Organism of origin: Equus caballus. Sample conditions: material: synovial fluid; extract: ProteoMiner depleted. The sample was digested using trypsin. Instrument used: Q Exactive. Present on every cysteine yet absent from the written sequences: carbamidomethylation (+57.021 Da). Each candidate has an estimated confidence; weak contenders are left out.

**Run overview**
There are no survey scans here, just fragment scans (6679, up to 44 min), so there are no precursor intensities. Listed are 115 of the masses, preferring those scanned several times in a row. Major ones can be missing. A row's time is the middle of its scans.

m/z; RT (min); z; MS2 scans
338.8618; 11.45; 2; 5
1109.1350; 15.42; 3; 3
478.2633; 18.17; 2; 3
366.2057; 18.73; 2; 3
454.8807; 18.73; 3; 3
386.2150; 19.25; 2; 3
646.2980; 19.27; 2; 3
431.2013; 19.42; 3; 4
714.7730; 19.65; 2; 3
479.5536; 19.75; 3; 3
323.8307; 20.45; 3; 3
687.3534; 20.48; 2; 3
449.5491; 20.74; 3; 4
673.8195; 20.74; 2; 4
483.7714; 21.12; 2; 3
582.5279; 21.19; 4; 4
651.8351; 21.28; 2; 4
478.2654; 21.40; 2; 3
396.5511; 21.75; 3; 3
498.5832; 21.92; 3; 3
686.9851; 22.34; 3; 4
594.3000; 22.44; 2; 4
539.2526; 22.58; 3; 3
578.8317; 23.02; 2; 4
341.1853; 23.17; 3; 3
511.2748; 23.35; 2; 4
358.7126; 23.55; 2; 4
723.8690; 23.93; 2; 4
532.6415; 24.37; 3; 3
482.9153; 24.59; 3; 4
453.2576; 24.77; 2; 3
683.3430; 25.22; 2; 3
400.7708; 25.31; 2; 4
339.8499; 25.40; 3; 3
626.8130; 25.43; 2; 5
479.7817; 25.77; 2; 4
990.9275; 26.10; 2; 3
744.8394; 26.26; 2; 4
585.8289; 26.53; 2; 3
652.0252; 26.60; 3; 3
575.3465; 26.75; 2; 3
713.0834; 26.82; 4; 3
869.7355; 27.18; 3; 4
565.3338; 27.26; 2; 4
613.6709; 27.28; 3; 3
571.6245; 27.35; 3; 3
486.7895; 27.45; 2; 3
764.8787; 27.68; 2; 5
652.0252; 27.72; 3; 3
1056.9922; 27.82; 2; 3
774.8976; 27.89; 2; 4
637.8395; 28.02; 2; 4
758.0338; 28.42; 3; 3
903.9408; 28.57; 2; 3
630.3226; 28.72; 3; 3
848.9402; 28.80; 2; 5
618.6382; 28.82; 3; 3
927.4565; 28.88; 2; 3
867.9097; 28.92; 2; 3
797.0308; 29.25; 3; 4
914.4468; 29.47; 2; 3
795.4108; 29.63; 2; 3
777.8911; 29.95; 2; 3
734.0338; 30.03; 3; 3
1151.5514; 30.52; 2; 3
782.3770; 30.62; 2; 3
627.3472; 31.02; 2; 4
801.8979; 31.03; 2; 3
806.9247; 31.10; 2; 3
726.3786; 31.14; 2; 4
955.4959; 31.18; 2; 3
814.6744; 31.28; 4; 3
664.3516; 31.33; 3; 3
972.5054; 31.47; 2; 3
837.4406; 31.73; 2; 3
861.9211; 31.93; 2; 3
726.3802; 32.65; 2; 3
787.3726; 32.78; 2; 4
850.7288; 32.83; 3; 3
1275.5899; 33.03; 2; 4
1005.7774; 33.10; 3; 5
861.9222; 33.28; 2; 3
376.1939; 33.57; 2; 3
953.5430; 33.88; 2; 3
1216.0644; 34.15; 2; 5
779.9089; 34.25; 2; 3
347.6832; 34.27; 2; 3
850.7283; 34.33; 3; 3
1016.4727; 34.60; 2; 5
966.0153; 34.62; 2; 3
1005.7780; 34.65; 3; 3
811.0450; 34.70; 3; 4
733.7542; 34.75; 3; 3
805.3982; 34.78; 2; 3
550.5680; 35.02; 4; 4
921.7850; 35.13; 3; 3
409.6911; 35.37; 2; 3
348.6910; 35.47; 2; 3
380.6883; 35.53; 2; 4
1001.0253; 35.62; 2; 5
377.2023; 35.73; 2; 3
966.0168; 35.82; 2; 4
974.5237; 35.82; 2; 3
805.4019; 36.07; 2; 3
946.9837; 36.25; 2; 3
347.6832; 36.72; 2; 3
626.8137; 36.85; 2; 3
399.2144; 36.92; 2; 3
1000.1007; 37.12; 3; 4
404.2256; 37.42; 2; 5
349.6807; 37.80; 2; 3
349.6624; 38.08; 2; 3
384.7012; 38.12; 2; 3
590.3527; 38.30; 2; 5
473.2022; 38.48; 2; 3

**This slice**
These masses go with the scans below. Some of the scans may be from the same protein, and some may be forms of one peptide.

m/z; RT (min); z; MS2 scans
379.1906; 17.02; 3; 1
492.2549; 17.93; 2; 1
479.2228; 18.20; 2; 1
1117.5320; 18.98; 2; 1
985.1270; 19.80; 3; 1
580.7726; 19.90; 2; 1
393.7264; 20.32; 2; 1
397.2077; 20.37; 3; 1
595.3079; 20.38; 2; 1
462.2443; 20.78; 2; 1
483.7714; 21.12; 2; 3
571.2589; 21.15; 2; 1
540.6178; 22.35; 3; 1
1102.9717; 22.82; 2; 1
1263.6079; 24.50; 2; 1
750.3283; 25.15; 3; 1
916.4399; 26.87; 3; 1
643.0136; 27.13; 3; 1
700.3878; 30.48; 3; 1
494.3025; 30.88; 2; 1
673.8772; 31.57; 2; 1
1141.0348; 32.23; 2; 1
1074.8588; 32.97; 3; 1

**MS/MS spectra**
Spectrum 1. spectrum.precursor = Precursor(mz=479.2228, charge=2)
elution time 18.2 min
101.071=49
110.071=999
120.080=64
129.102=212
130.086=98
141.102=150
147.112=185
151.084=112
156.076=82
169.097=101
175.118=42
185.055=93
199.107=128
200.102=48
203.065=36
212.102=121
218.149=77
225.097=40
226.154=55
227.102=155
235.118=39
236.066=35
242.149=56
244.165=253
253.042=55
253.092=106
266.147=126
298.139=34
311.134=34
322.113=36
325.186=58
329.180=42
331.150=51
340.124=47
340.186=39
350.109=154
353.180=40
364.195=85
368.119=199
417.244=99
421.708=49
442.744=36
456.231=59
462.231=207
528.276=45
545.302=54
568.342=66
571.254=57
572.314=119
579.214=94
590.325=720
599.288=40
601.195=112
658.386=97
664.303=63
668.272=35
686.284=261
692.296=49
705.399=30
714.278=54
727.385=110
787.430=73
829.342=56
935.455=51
Best candidate: unidentified

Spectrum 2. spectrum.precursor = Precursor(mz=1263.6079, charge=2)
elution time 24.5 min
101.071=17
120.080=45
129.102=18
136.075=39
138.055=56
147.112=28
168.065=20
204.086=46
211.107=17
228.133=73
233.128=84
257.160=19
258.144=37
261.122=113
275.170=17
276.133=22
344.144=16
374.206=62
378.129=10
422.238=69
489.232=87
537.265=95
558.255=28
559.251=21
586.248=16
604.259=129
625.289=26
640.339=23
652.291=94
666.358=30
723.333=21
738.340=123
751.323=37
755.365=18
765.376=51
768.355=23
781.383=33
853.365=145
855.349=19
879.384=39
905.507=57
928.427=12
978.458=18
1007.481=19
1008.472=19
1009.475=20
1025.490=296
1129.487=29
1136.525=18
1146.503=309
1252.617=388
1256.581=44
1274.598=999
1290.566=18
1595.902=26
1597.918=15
Best candidate: GIDM[Oxidation]RGVNFNVSKVNSVEECQK, probability 30%
Peak assignments: 101.071 = imm(Q); 120.080 = imm(F); 129.102 = y1-18; 147.112 = y1; 257.160 = y2-18; 258.144 = a3; 275.170 = y2; 879.384 = y7

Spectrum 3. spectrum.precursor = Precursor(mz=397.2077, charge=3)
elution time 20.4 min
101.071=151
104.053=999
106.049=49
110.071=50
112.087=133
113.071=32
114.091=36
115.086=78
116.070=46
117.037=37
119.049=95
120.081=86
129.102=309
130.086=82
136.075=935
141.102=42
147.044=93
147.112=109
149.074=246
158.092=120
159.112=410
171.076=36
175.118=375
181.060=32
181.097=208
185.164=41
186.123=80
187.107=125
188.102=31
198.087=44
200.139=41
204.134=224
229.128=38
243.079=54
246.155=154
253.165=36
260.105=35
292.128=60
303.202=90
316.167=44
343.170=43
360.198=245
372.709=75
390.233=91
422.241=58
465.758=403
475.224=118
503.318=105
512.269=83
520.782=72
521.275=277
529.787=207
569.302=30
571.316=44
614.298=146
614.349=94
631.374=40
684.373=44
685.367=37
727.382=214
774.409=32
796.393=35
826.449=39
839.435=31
Best candidate: MQSVLRDNAR, probability 99%
Peak assignments: 101.071 = imm(Q); 104.053 = imm(M); 112.087 = imm(R-17); 158.092 = y1-17; 159.112 = internal SV-28; 175.118 = y1; 187.107 = internal SV; 229.128 = y2-17; 243.079 = b2-17; 246.155 = y2; 260.105 = b2; 316.167 = y5^2; 343.170 = y3-17; 360.198 = y3; 372.709 = y6^2; 422.241 = y7^2; 465.758 = y8^2; 475.224 = y4; 520.782 = y9-18^2; 521.275 = y9-17^2; 529.787 = y9^2; 614.298 = y5-17; 727.382 = y6-17; 826.449 = y7-17
Probably co-isolated: YQLSVGK/2 at m/z 397.72, with 147.112 = y1; 204.134 = y2; 292.128 = b2; 303.202 = y3; 390.233 = y4; 503.318 = y5; 631.374 = y6

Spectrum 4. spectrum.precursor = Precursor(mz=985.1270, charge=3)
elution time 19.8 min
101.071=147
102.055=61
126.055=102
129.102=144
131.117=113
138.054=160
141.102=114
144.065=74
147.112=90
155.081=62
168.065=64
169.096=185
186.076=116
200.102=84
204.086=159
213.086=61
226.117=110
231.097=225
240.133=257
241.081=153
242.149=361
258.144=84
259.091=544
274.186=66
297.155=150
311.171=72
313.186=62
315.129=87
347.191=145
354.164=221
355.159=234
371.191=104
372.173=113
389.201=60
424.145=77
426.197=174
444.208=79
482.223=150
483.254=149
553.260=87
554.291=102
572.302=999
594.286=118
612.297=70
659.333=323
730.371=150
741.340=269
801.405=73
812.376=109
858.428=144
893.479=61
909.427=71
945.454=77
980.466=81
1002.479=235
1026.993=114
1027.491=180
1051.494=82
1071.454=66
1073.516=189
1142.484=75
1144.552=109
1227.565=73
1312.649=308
Best candidate: EELQAN[Deamidated]GSAPAADKEEPAAAGSGAASPGAAEK, probability 90%
Peak assignments: 101.071 = imm(Q); 102.055 = a1; 129.102 = y1-18; 141.102 = internal AP-28; 147.112 = y1; 155.081 = internal PG; 169.096 = internal AP; 200.102 = internal QA; 226.117 = internal PGA; 231.097 = a2; 240.133 = internal APA; 241.081 = b2-18; 242.149 = internal LQ; 258.144 = y2-18; 259.091 = b2; 297.155 = internal PGAA; 311.171 = internal APAA; 313.186 = internal LQA; 315.129 = internal QAN[Deamidated]; 347.191 = y3; 354.164 = b3-18; 355.159 = internal PAAD; 371.191 = internal ELQ; 372.173 = b3; 426.197 = internal PGAAE; 444.208 = internal ADKE; 482.223 = b4-18; 483.254 = internal PAADK; 553.260 = b5-18; 554.291 = y6-18; 572.302 = y6; 612.297 = internal PAADKE; 659.333 = y7; 730.371 = y8; 801.405 = y9; 858.428 = y10; 945.454 = y11; 1002.479 = y12; 1026.993 = y23^2; 1027.491 = y23^2 isotope; 1073.516 = y13; 1144.552 = y14; 1227.565 = y28^2; 1312.649 = y16

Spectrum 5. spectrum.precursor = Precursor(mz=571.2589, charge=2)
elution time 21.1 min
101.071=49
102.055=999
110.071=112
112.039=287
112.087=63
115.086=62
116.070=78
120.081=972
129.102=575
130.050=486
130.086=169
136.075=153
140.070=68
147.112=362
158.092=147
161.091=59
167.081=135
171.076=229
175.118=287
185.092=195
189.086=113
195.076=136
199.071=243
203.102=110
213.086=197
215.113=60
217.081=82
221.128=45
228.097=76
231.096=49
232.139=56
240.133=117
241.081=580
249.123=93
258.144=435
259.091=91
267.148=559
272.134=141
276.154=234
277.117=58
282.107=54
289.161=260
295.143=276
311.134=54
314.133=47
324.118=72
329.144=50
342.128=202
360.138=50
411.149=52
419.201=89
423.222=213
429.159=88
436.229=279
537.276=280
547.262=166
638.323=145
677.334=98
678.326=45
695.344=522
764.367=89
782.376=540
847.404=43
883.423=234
Best candidate: [Acetyl]-SETSGTTFGGR, probability 99%
Peak assignments: 102.055 = a1; 112.087 = imm(R-17); 120.081 = imm(F); 130.050 = b1; 158.092 = y1-17; 161.091 = internal TS-28; 171.076 = internal TS-18; 175.118 = y1; 185.092 = internal TT-18; 189.086 = internal TS; 203.102 = internal TT; 215.113 = y2-17; 221.128 = internal TF-28; 231.096 = a2; 232.139 = y2; 241.081 = b2-18; 249.123 = internal TF; 259.091 = b2; 272.134 = y3-17; 289.161 = y3; 342.128 = b3-18; 360.138 = b3; 419.201 = y4-17; 429.159 = b4-18; 436.229 = y4; 537.276 = y5; 638.323 = y6; 677.334 = y7-18; 695.344 = y7; 764.367 = y8-18; 782.376 = y8; 883.423 = y9

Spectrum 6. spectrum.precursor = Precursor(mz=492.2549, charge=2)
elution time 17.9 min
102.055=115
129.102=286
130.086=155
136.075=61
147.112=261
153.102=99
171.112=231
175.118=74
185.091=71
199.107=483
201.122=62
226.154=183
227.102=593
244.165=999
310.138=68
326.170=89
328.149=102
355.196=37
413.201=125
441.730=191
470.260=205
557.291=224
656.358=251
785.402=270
Best candidate: TPEVSPEPK, probability 99%
Peak assignments: 102.055 = imm(E); 129.102 = y1-18; 130.086 = y1-17; 147.112 = y1; 171.112 = a2; 185.091 = internal SP; 199.107 = b2; 226.154 = y2-18; 227.102 = internal PE; 244.165 = y2; 310.138 = b3-18; 326.170 = internal PEV; 328.149 = b3; 355.196 = y3-18; 413.201 = internal PEVS; 441.730 = y8^2; 470.260 = y4; 557.291 = y5; 656.358 = y6; 785.402 = y7

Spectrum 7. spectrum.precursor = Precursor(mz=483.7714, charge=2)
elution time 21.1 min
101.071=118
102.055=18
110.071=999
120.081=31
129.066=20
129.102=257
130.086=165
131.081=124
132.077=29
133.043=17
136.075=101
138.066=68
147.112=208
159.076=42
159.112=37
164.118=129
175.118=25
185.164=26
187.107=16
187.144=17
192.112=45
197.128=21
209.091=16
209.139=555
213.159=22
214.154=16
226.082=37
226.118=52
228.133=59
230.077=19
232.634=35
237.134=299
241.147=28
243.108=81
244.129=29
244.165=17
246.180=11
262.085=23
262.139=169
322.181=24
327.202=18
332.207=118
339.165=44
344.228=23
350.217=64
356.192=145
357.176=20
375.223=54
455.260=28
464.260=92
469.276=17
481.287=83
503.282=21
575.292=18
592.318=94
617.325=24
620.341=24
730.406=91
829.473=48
Best candidate: HVLNQIDK, probability 99%
Peak assignments: 101.071 = imm(Q); 110.071 = imm(H); 129.102 = y1-18; 130.086 = y1-17; 147.112 = y1; 185.164 = internal VL-28; 209.139 = a2; 213.159 = internal VL; 228.133 = internal LN; 232.634 = b4^2; 237.134 = b2; 243.108 = internal NQ; 244.129 = y2-18; 262.139 = y2; 327.202 = internal VLN; 332.207 = b3-18; 350.217 = b3; 356.192 = internal LNQ; 357.176 = internal QID; 375.223 = y3; 455.260 = internal VLNQ; 464.260 = b4; 469.276 = internal LNQI; 503.282 = y4; 575.292 = b5-17; 592.318 = b5; 617.325 = y5; 730.406 = y6; 829.473 = y7

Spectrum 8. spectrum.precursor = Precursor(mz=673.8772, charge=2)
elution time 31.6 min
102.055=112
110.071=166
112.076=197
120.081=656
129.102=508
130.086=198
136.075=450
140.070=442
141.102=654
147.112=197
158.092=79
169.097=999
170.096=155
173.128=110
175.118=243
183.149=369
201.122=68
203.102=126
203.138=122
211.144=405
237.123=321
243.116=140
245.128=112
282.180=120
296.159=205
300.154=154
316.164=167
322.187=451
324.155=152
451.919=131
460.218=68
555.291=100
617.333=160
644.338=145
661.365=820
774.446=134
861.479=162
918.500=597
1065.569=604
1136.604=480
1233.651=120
Best candidate: IPAFGSIPIEFR, probability 99%
Peak assignments: 102.055 = imm(E); 120.081 = imm(F); 141.102 = internal PA-28; 158.092 = y1-17; 169.097 = internal PA; 173.128 = internal SI-28; 175.118 = y1; 183.149 = a2; 201.122 = internal SI; 211.144 = b2; 282.180 = b3; 316.164 = internal PAF; 322.187 = y2; 460.218 = internal PAFGS; 555.291 = b6-18; 617.333 = y11^2; 644.338 = y5-17; 661.365 = y5; 774.446 = y6; 861.479 = y7; 918.500 = y8; 1065.569 = y9; 1136.604 = y10; 1233.651 = y11

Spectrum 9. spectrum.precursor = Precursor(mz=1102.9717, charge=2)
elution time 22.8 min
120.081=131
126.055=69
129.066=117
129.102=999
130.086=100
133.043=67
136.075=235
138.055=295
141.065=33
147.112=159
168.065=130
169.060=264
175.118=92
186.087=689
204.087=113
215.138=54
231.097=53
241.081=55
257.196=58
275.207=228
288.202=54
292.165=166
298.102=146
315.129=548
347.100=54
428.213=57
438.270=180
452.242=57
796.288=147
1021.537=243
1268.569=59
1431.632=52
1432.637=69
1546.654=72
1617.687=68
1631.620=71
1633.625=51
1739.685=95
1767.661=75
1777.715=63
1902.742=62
Best candidate: GQELCADYSENTFTEYKK, carrying a sodium ion in place of a proton (+21.982 Da) at an undetermined site, probability 90%
Peak assignments: 120.081 = imm(F); 129.102 = y1-18; 130.086 = y1-17; 133.043 = imm(C(cam)); 136.075 = imm(Y); 147.112 = y1; 169.060 = b2-17; 186.087 = b2; 231.097 = internal TE; 257.196 = y2-18; 275.207 = y2; 292.165 = internal YK; 298.102 = b3-17; 315.129 = b3; 347.100 = internal CAD; 428.213 = b4; 438.270 = y3; 1268.569 = y10; 1431.632 = y11; 1432.637 = y11 isotope; 1546.654 = y12; 1617.687 = y13; 1739.685 = a15; 1767.661 = b15; 1777.715 = y14

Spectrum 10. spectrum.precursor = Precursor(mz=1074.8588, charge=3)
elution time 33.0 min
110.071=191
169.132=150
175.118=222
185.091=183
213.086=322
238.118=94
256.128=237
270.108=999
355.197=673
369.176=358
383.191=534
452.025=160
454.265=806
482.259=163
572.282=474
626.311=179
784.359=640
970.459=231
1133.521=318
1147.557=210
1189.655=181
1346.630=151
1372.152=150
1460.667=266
Best candidate: VPDGLPSALEQLYLEHNNVYSVPDSYFR, probability 90%
Peak assignments: 110.071 = imm(H); 169.132 = a2; 175.118 = y1; 185.091 = internal PS; 213.086 = internal PD; 238.118 = internal PSA-18; 256.128 = internal PSA; 270.108 = internal PDG; 355.197 = internal GLPS; 369.176 = b4; 383.191 = internal PDGL; 454.265 = a5; 482.259 = b5; 572.282 = y4; 626.311 = internal PSALEQ; 784.359 = y6; 970.459 = y8; 1133.521 = y9; 1346.630 = y11; 1460.667 = y12

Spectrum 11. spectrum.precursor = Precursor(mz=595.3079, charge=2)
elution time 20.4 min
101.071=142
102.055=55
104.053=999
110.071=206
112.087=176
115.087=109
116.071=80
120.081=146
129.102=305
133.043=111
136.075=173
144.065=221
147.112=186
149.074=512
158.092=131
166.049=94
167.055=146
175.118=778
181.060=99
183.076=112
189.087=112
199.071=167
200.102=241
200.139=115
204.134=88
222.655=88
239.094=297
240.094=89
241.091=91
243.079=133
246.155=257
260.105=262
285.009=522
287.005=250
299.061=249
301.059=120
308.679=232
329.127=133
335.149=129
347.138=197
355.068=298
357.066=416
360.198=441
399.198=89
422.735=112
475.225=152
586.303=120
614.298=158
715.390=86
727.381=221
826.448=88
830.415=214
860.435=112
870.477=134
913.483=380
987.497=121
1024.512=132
Same neutral mass as scan 3, at another charge and at about the same time. Shared peaks include scan 3's b2, y1, y2, y3 and y4.
Best candidate: MQSVLRDNAR, probability 99%
Peak assignments: 101.071 = imm(Q); 104.053 = imm(M); 112.087 = imm(R-17); 158.092 = y1-17; 175.118 = y1; 243.079 = b2-17; 246.155 = y2; 260.105 = b2; 329.127 = b3-18; 347.138 = b3; 360.198 = y3; 475.225 = y4; 586.303 = p-18^2; 614.298 = y5-17; 715.390 = b6; 727.381 = y6-17; 826.448 = y7-17; 830.415 = b7; 913.483 = y8-17

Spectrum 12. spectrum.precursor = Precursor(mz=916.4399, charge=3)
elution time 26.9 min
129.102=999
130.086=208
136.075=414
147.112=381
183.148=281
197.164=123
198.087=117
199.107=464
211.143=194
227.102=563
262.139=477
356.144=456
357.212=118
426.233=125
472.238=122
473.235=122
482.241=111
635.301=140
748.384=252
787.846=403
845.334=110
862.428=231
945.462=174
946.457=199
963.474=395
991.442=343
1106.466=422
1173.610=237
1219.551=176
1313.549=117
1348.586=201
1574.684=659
Best candidate: KLDDYLNTPLPEEIDANTRGDDDK, probability 99%
Peak assignments: 129.102 = y1-18; 130.086 = y1-17; 136.075 = imm(Y); 147.112 = y1; 183.148 = internal PL-28; 199.107 = internal TP; 211.143 = internal PL; 227.102 = internal PE; 262.139 = y2; 356.144 = internal PEE; 357.212 = b3; 426.233 = internal LNTP; 472.238 = b4; 473.235 = b8-18^2; 482.241 = b8^2; 635.301 = b5; 748.384 = b6; 787.846 = y14^2; 862.428 = b7; 945.462 = b8-18; 946.457 = b8-17; 963.474 = b8; 991.442 = y9; 1106.466 = y10; 1173.610 = b10; 1219.551 = y11; 1348.586 = y12; 1574.684 = y14

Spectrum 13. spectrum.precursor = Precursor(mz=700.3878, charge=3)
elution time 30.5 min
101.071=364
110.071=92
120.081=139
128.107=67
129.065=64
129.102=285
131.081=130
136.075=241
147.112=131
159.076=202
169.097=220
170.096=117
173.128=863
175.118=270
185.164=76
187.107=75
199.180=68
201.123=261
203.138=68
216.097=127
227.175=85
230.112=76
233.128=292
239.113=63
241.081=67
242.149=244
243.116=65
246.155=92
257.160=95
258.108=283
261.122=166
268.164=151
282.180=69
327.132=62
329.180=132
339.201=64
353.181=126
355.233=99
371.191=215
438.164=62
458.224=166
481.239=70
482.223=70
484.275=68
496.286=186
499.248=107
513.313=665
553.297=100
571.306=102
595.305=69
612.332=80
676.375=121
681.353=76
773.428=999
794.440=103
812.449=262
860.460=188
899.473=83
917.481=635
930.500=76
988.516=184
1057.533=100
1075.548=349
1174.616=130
Best candidate: TVQELQLLVSAGSPYPAVAR, probability 99%
Peak assignments: 101.071 = imm(Q); 129.065 = internal AG; 131.081 = internal SA-28; 136.075 = imm(Y); 159.076 = internal SA; 169.097 = internal PA; 173.128 = a2; 175.118 = y1; 187.107 = internal VS; 199.180 = internal LL-28; 201.123 = b2; 216.097 = internal SAG; 227.175 = internal LL; 230.112 = internal QE-28; 233.128 = internal PY-28; 242.149 = internal LQ; 246.155 = y2; 257.160 = y5^2; 258.108 = internal QE; 261.122 = internal PY; 268.164 = internal PAV; 329.180 = b3; 339.201 = internal PAVA; 353.181 = internal QEL-18; 355.233 = internal LQL; 371.191 = internal QEL; 458.224 = b4; 484.275 = internal ELQL; 496.286 = y5-17; 499.248 = internal QELQ; 513.313 = y5; 553.297 = b5-18; 571.306 = b5; 676.375 = y6; 681.353 = b6-18; 773.428 = y7; 794.440 = b7-18; 812.449 = b7; 860.460 = y8; 899.473 = y9-18; 917.481 = y9; 988.516 = y10; 1057.533 = y11-18; 1075.548 = y11; 1174.616 = y12

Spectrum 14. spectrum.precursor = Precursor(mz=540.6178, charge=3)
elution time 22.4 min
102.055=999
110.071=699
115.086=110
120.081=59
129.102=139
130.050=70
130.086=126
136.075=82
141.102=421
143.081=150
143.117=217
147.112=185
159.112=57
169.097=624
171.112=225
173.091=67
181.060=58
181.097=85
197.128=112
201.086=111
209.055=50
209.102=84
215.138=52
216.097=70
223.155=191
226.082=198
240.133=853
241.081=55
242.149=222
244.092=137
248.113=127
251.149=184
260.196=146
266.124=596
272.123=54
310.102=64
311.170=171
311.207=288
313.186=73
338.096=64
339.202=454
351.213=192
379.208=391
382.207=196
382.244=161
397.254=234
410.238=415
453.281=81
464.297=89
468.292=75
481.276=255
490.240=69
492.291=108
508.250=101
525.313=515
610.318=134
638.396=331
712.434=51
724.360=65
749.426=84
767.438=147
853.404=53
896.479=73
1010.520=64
Best candidate: PAAVAAENEEIGAHIK, probability 99%
Peak assignments: 102.055 = imm(E); 110.071 = imm(H); 115.086 = internal AA-28; 129.102 = y1-18; 130.086 = y1-17; 141.102 = a2; 143.081 = internal AA; 143.117 = internal AV-28; 147.112 = y1; 169.097 = b2; 171.112 = internal AV; 173.091 = internal AE-28; 201.086 = internal AE; 209.102 = internal AH; 216.097 = internal EN-28; 223.155 = internal HI-28; 226.082 = internal EN-18; 240.133 = b3; 242.149 = internal AAV; 244.092 = internal EN; 251.149 = internal HI; 260.196 = y2; 266.124 = internal GAH; 272.123 = internal AAE; 311.207 = a4; 313.186 = internal AAVA; 339.202 = b4; 379.208 = internal IGAH; 382.244 = a5; 397.254 = y3; 410.238 = b5; 453.281 = a6; 468.292 = y4; 481.276 = b6; 525.313 = y5; 610.318 = b7; 638.396 = y6; 724.360 = b8; 749.426 = y7-18; 767.438 = y7; 853.404 = b9; 896.479 = y8; 1010.520 = y9

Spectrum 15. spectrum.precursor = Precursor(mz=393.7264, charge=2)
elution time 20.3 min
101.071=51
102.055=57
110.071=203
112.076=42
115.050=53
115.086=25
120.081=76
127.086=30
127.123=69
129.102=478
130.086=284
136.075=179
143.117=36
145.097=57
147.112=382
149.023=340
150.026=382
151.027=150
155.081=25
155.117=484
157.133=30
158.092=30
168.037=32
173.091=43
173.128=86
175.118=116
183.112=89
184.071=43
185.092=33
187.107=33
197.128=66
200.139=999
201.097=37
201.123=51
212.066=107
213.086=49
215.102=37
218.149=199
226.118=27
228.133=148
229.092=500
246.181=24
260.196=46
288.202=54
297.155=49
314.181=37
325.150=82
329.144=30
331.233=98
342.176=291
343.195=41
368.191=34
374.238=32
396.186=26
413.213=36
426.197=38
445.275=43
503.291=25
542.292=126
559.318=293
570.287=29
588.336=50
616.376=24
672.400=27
Best candidate: NLNAINK, probability 95%
Peak assignments: 129.102 = y1-18; 130.086 = y1-17; 147.112 = y1; 200.139 = a2; 228.133 = b2; 314.181 = a3; 325.150 = b3-17; 342.176 = b3; 374.238 = y3; 396.186 = b4-17; 413.213 = b4; 445.275 = y4; 542.292 = y5-17; 559.318 = y5; 672.400 = y6

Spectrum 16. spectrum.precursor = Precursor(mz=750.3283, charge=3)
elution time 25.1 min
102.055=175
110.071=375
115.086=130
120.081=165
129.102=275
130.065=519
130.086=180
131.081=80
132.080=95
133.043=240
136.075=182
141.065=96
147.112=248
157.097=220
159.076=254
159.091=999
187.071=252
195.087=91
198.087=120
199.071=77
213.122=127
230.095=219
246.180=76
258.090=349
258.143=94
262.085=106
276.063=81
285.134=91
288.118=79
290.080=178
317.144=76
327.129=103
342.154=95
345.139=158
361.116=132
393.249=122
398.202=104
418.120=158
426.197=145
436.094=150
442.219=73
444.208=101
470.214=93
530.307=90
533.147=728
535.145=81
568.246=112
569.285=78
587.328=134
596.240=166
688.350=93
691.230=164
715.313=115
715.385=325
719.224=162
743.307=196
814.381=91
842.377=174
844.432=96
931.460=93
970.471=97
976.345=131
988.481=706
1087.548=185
Best candidate: VGTGEPCCDWVGSEGAGHFVK, probability 99%
Peak assignments: 102.055 = imm(E); 110.071 = imm(H); 120.081 = imm(F); 129.102 = a2; 130.086 = y1-17; 131.081 = internal GT-28; 133.043 = imm(C(cam)); 141.065 = internal GT-18; 147.112 = y1; 157.097 = b2; 159.076 = internal GT; 159.091 = imm(W); 187.071 = internal GE; 195.087 = internal GH; 230.095 = internal PC-28; 246.180 = y2; 258.090 = internal PC; 258.143 = b3; 276.063 = internal CD; 285.134 = internal HF; 288.118 = internal TGE; 342.154 = internal GHF; 345.139 = internal GTGE; 393.249 = y3; 418.120 = internal PCC; 426.197 = b5-18; 436.094 = internal CCD; 444.208 = b5; 530.307 = y4; 533.147 = internal PCCD; 587.328 = y5; 715.385 = y7; 719.224 = internal PCCDW; 844.432 = y8; 931.460 = y9; 970.471 = y10-18; 976.345 = b9; 988.481 = y10; 1087.548 = y11

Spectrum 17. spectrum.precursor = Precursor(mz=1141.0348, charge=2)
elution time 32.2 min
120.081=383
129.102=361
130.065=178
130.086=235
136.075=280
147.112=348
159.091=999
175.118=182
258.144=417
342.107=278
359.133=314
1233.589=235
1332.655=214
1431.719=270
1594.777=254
Best candidate: WGDAGAEYVVESTGVFTTLEK with a sodium ion in place of a proton (+21.982 Da); the site is not settled, probability 40%
Peak assignments: 120.081 = imm(F); 129.102 = y1-18; 130.086 = y1-17; 136.075 = imm(Y); 147.112 = y1; 159.091 = imm(W); 258.144 = y2-18; 359.133 = b3; 1233.589 = y11; 1332.655 = y12; 1431.719 = y13; 1594.777 = y14

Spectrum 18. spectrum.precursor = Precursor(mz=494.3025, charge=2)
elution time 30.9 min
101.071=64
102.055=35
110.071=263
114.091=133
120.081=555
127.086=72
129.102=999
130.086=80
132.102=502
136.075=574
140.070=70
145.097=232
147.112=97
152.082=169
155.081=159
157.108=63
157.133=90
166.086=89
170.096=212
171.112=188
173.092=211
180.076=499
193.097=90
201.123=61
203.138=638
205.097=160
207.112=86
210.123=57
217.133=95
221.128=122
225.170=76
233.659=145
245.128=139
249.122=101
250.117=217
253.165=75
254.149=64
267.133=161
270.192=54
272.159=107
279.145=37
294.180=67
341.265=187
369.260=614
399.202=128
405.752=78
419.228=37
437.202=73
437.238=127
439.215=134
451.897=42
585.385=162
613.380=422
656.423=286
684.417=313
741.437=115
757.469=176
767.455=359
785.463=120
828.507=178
Best candidate: RLVPFATAL, probability 99%
Peak assignments: 114.091 = y1-18; 120.081 = imm(F); 132.102 = y1; 203.138 = y2; 233.659 = b4^2; 253.165 = b2-17; 270.192 = b2; 341.265 = a3; 369.260 = b3; 585.385 = a5; 613.380 = b5; 656.423 = a6; 684.417 = b6; 757.469 = a7; 767.455 = b7-18; 785.463 = b7

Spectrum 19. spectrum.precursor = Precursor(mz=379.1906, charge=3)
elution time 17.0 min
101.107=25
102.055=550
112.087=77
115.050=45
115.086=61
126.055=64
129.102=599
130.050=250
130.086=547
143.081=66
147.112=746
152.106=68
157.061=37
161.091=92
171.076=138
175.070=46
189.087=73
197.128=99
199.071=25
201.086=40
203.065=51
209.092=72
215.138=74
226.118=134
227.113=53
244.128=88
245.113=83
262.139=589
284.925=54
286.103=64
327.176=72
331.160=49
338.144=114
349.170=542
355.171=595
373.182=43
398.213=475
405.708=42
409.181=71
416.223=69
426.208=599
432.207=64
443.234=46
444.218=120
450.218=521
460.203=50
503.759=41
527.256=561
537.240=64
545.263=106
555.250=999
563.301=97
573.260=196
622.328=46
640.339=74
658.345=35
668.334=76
Best candidate: ESARELESSK, probability 55% / ESAREELSSK, probability 15%
Peak assignments (top candidate): 101.107 = imm(K); 102.055 = a1; 112.087 = imm(R-17); 129.102 = y1-18; 130.086 = y1-17; 147.112 = y1; 157.061 = internal SS-18; 161.091 = y3^2; 175.070 = internal SS; 189.087 = a2; 199.071 = b2-18; 373.182 = p-18^3; 416.223 = a4; 426.208 = b4-18; 432.207 = y4-18; 444.218 = b4; 450.218 = y4; 503.759 = y9^2; 545.263 = a5; 555.250 = b5-18; 563.301 = y5; 573.260 = b5; 668.334 = b6-18

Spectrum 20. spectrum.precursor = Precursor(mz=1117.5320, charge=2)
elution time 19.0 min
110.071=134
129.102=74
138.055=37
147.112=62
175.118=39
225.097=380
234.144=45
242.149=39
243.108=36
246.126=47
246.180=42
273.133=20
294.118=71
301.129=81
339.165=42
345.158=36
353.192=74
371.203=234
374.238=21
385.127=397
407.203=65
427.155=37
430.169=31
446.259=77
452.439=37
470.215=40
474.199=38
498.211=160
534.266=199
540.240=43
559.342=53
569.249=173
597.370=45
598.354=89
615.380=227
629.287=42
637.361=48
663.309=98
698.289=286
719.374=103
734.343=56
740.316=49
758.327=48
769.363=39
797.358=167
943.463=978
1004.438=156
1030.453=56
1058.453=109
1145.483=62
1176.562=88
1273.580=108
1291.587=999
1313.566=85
Best candidate: unknown

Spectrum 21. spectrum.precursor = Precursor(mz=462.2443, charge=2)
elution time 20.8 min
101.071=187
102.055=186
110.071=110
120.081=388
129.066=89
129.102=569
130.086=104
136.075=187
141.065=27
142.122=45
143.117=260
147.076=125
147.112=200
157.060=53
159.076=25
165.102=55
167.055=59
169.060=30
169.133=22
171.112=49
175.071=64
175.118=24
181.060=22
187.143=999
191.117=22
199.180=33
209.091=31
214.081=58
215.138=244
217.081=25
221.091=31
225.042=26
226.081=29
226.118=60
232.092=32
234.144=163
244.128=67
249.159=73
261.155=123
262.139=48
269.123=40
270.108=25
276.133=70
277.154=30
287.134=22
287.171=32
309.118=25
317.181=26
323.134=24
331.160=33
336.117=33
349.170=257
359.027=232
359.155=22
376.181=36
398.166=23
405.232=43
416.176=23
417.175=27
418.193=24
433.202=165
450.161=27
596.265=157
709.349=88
Best candidate: TLIYGDNK, probability 99%
Peak assignments: 129.102 = y1-18; 130.086 = y1-17; 136.075 = imm(Y); 147.112 = y1; 187.143 = a2; 215.138 = b2; 244.128 = y2-17; 261.155 = y2; 336.117 = internal YGD; 359.155 = y3-17; 376.181 = y3; 416.176 = y4-17; 433.202 = y4; 450.161 = internal YGDN; 596.265 = y5; 709.349 = y6

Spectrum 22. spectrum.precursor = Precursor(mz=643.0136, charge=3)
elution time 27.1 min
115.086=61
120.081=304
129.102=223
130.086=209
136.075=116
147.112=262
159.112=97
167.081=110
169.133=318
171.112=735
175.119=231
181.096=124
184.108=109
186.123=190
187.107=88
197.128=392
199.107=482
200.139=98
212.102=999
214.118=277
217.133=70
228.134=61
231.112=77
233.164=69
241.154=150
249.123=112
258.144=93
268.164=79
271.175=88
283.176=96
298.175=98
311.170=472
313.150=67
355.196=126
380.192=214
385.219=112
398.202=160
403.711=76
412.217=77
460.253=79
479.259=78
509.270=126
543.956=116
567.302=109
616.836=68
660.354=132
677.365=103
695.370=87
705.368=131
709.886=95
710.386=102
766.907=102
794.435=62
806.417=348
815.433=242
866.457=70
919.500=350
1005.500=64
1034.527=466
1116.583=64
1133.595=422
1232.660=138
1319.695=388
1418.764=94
Best candidate: VPTPNVSVVDLTCRLEK, probability 99%
Peak assignments: 129.102 = y1-18; 130.086 = y1-17; 147.112 = y1; 159.112 = internal VS-28; 169.133 = a2; 171.112 = internal PT-28; 181.096 = internal PT-18; 184.108 = internal PN-28; 186.123 = internal NV-28; 187.107 = internal VS; 197.128 = b2; 199.107 = internal PT; 212.102 = internal PN; 214.118 = internal NV; 258.144 = y2-18; 298.175 = b3; 311.170 = internal PNV; 313.150 = internal TPN; 398.202 = internal PNVS; 403.711 = y6^2; 412.217 = internal TPNV; 460.253 = y7^2; 509.270 = b5; 543.956 = y14^3; 567.302 = y9^2; 616.836 = y10^2; 660.354 = y11^2; 677.365 = b7-18; 695.370 = b7; 705.368 = y5; 709.886 = y12^2; 710.386 = y12^2 isotope; 766.907 = y13^2; 794.435 = b8; 806.417 = y6; 815.433 = y14^2; 919.500 = y7; 1034.527 = y8; 1133.595 = y9; 1232.660 = y10; 1319.695 = y11; 1418.764 = y12

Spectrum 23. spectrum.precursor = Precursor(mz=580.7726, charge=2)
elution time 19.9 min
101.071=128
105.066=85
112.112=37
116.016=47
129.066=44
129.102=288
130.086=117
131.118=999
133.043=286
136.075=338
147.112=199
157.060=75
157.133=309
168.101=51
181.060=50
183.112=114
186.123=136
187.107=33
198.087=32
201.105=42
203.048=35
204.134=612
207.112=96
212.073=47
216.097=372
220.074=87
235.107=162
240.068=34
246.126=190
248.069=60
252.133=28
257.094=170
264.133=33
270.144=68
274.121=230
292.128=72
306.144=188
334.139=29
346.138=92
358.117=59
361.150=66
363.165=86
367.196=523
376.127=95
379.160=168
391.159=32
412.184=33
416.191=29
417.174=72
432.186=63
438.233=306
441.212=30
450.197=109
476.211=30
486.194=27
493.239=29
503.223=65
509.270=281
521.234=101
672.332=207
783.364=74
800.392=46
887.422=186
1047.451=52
Best candidate: LCSQYAAYGK, probability 80% / ICSQYAAYGK, probability 20%
Peak assignments (top candidate): 101.071 = imm(Q); 129.102 = y1-18; 130.086 = y1-17; 133.043 = imm(C(cam)); 136.075 = imm(Y); 147.112 = y1; 186.123 = y2-18; 187.107 = y2-17; 204.134 = y2; 246.126 = a2; 274.121 = b2; 292.128 = internal AYG; 306.144 = internal YAA; 358.117 = internal CSQ-18; 361.150 = b3; 363.165 = internal QYA; 367.196 = y3; 376.127 = internal CSQ; 379.160 = internal SQY; 438.233 = y4; 450.197 = internal SQYA; 509.270 = y5; 672.332 = y6; 783.364 = y7-17; 800.392 = y7; 887.422 = y8; 1047.451 = y9

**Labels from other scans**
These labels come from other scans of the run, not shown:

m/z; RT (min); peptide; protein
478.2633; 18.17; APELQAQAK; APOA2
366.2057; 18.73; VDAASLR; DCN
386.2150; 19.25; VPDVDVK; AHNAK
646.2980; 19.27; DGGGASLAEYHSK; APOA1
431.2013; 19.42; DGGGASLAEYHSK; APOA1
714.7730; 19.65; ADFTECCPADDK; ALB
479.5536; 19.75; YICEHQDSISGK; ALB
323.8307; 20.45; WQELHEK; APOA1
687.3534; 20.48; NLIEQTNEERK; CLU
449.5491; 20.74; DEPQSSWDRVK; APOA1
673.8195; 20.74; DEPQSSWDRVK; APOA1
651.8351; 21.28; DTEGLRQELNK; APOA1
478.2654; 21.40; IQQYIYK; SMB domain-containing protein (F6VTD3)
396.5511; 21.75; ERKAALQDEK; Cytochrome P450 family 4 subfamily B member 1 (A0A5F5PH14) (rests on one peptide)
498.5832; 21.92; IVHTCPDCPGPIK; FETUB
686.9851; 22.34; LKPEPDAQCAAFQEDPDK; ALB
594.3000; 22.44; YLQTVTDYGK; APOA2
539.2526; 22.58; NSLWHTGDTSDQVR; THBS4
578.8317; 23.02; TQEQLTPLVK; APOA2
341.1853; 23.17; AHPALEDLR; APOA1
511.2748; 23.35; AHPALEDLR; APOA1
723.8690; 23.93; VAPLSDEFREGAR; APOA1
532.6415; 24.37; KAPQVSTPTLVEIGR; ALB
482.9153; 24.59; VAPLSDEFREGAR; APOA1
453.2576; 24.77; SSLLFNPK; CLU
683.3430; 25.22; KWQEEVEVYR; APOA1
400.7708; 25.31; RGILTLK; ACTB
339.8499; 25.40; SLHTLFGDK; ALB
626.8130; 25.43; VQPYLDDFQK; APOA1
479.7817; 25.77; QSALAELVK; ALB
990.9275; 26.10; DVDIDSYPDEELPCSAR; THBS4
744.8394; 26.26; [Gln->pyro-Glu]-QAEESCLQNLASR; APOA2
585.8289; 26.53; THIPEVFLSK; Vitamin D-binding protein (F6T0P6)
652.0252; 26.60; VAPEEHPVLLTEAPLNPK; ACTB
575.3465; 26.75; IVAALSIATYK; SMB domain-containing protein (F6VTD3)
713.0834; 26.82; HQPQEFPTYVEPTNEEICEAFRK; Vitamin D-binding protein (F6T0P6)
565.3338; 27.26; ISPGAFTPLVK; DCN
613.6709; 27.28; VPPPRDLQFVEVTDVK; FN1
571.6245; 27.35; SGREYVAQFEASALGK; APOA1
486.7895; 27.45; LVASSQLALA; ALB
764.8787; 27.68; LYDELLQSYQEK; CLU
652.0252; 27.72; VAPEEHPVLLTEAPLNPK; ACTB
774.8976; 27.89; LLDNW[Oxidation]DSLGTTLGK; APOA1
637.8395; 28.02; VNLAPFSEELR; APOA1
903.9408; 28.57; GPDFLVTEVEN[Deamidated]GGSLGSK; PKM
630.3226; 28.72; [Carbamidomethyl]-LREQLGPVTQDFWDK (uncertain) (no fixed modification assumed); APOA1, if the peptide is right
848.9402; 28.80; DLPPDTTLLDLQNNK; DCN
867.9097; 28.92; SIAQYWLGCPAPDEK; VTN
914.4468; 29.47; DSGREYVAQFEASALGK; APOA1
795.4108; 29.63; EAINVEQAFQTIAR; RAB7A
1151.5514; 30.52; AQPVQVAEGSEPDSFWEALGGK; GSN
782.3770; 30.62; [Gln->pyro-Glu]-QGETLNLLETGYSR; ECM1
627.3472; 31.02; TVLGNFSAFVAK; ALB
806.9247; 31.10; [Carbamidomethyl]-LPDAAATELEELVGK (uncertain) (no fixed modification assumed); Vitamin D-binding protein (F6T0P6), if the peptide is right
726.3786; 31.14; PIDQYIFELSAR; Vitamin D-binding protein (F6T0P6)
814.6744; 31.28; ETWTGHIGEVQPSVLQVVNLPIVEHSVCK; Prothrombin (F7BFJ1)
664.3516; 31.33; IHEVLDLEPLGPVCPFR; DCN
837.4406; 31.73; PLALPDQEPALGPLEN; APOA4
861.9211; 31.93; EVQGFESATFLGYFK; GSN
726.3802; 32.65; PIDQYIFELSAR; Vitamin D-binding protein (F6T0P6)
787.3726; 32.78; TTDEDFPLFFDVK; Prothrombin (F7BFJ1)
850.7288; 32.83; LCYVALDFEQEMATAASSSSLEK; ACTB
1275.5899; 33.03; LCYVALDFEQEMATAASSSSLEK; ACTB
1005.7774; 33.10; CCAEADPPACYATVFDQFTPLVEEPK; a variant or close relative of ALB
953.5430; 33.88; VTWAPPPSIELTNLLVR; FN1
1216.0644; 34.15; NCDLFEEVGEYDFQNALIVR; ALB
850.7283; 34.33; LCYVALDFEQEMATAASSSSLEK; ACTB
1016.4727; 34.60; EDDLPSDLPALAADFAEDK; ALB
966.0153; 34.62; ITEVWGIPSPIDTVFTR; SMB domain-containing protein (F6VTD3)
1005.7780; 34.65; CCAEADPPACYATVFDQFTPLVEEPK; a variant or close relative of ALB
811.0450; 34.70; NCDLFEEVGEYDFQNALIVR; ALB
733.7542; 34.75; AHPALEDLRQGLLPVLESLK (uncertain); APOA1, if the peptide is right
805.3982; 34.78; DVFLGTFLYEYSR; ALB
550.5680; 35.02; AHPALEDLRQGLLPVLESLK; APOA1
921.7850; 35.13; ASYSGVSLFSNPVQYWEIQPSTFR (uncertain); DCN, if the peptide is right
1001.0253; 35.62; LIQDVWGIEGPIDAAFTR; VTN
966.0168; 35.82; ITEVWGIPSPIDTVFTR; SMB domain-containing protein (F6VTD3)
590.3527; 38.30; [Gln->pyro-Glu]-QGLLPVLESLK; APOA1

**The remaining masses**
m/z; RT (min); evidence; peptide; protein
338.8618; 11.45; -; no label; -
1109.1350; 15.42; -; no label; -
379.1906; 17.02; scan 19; ESARELESSK (uncertain); -
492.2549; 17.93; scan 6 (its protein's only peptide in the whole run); TPEVSPEPK; PSMD1 (rests on one peptide)
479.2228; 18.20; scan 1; no label; -
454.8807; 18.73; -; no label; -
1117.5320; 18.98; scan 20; no label; -
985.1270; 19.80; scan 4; EELQAN[Deamidated]GSAPAADKEEPAAAGSGAASPGAAEK; MARCKS
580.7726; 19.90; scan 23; LCSQYAAYGK (I or L uncertain); Vitamin D-binding protein (F6T0P6)
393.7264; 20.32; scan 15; NLNAINK; ALDOA
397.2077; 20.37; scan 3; MQSVLRDNAR; APOA4
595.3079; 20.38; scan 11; MQSVLRDNAR; APOA4
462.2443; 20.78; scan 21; TLIYGDNK; IGL
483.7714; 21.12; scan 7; HVLNQIDK; AHSG
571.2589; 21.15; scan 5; [Acetyl]-SETSGTTFGGR; F13A1
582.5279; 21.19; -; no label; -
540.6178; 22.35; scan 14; PAAVAAENEEIGAHIK; TLN1
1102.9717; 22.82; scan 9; GQELCADYSENTFTEYKK and a sodium ion in place of a proton (+21.982 Da), position not fixed by the fragments; Vitamin D-binding protein (F6T0P6)
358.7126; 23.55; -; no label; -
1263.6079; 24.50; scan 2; GIDM[Oxidation]RGVNFNVSKVNSVEECQK (only a guess); -
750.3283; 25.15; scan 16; VGTGEPCCDWVGSEGAGHFVK; PGD
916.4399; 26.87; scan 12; KLDDYLNTPLPEEIDANTRGDDDK; CLIC5
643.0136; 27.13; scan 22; VPTPNVSVVDLTCRLEK; GAPDH
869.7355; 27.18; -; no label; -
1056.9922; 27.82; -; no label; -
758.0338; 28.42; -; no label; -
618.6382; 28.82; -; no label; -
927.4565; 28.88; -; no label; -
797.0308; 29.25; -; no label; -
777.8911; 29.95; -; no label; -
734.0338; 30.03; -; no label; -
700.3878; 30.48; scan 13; TVQELQLLVSAGSPYPAVAR; C4a anaphylatoxin (A0A9L0R7H5)
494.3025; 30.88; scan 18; RLVPFATAL; APOA4
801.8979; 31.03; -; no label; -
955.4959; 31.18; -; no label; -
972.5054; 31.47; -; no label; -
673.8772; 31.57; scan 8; IPAFGSIPIEFR; Xanthine dehydrogenase/oxidase (A0A3Q2H3V8)
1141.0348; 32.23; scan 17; WGDAGAEYVVESTGVFTTLEK and a sodium ion in place of a proton (+21.982 Da), position not fixed by the fragments (only a guess); GAPDH, if the peptide is right
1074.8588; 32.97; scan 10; VPDGLPSALEQLYLEHNNVYSVPDSYFR; FMOD
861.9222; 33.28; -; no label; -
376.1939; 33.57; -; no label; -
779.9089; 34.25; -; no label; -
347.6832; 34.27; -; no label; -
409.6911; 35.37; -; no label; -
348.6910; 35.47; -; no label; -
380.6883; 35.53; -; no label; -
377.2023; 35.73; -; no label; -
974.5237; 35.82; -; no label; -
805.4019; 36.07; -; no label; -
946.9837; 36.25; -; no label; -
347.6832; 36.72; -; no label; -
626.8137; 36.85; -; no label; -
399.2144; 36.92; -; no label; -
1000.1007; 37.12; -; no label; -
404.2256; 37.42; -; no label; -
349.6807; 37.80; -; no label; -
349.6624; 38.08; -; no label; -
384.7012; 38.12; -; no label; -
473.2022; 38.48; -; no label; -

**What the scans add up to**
- Scans 3, 11 and 18: 2 peptides of Apolipoprotein A-IV (APOA4, A0A5F5PEE6). These scans cover residues 79-87 and 164-173 of its 381 residues.
- Scans 9 and 23: 2 peptides of Vitamin D-binding protein (GC, F6T0P6). These scans cover residues 233-242 and 417-434 of its 488 residues.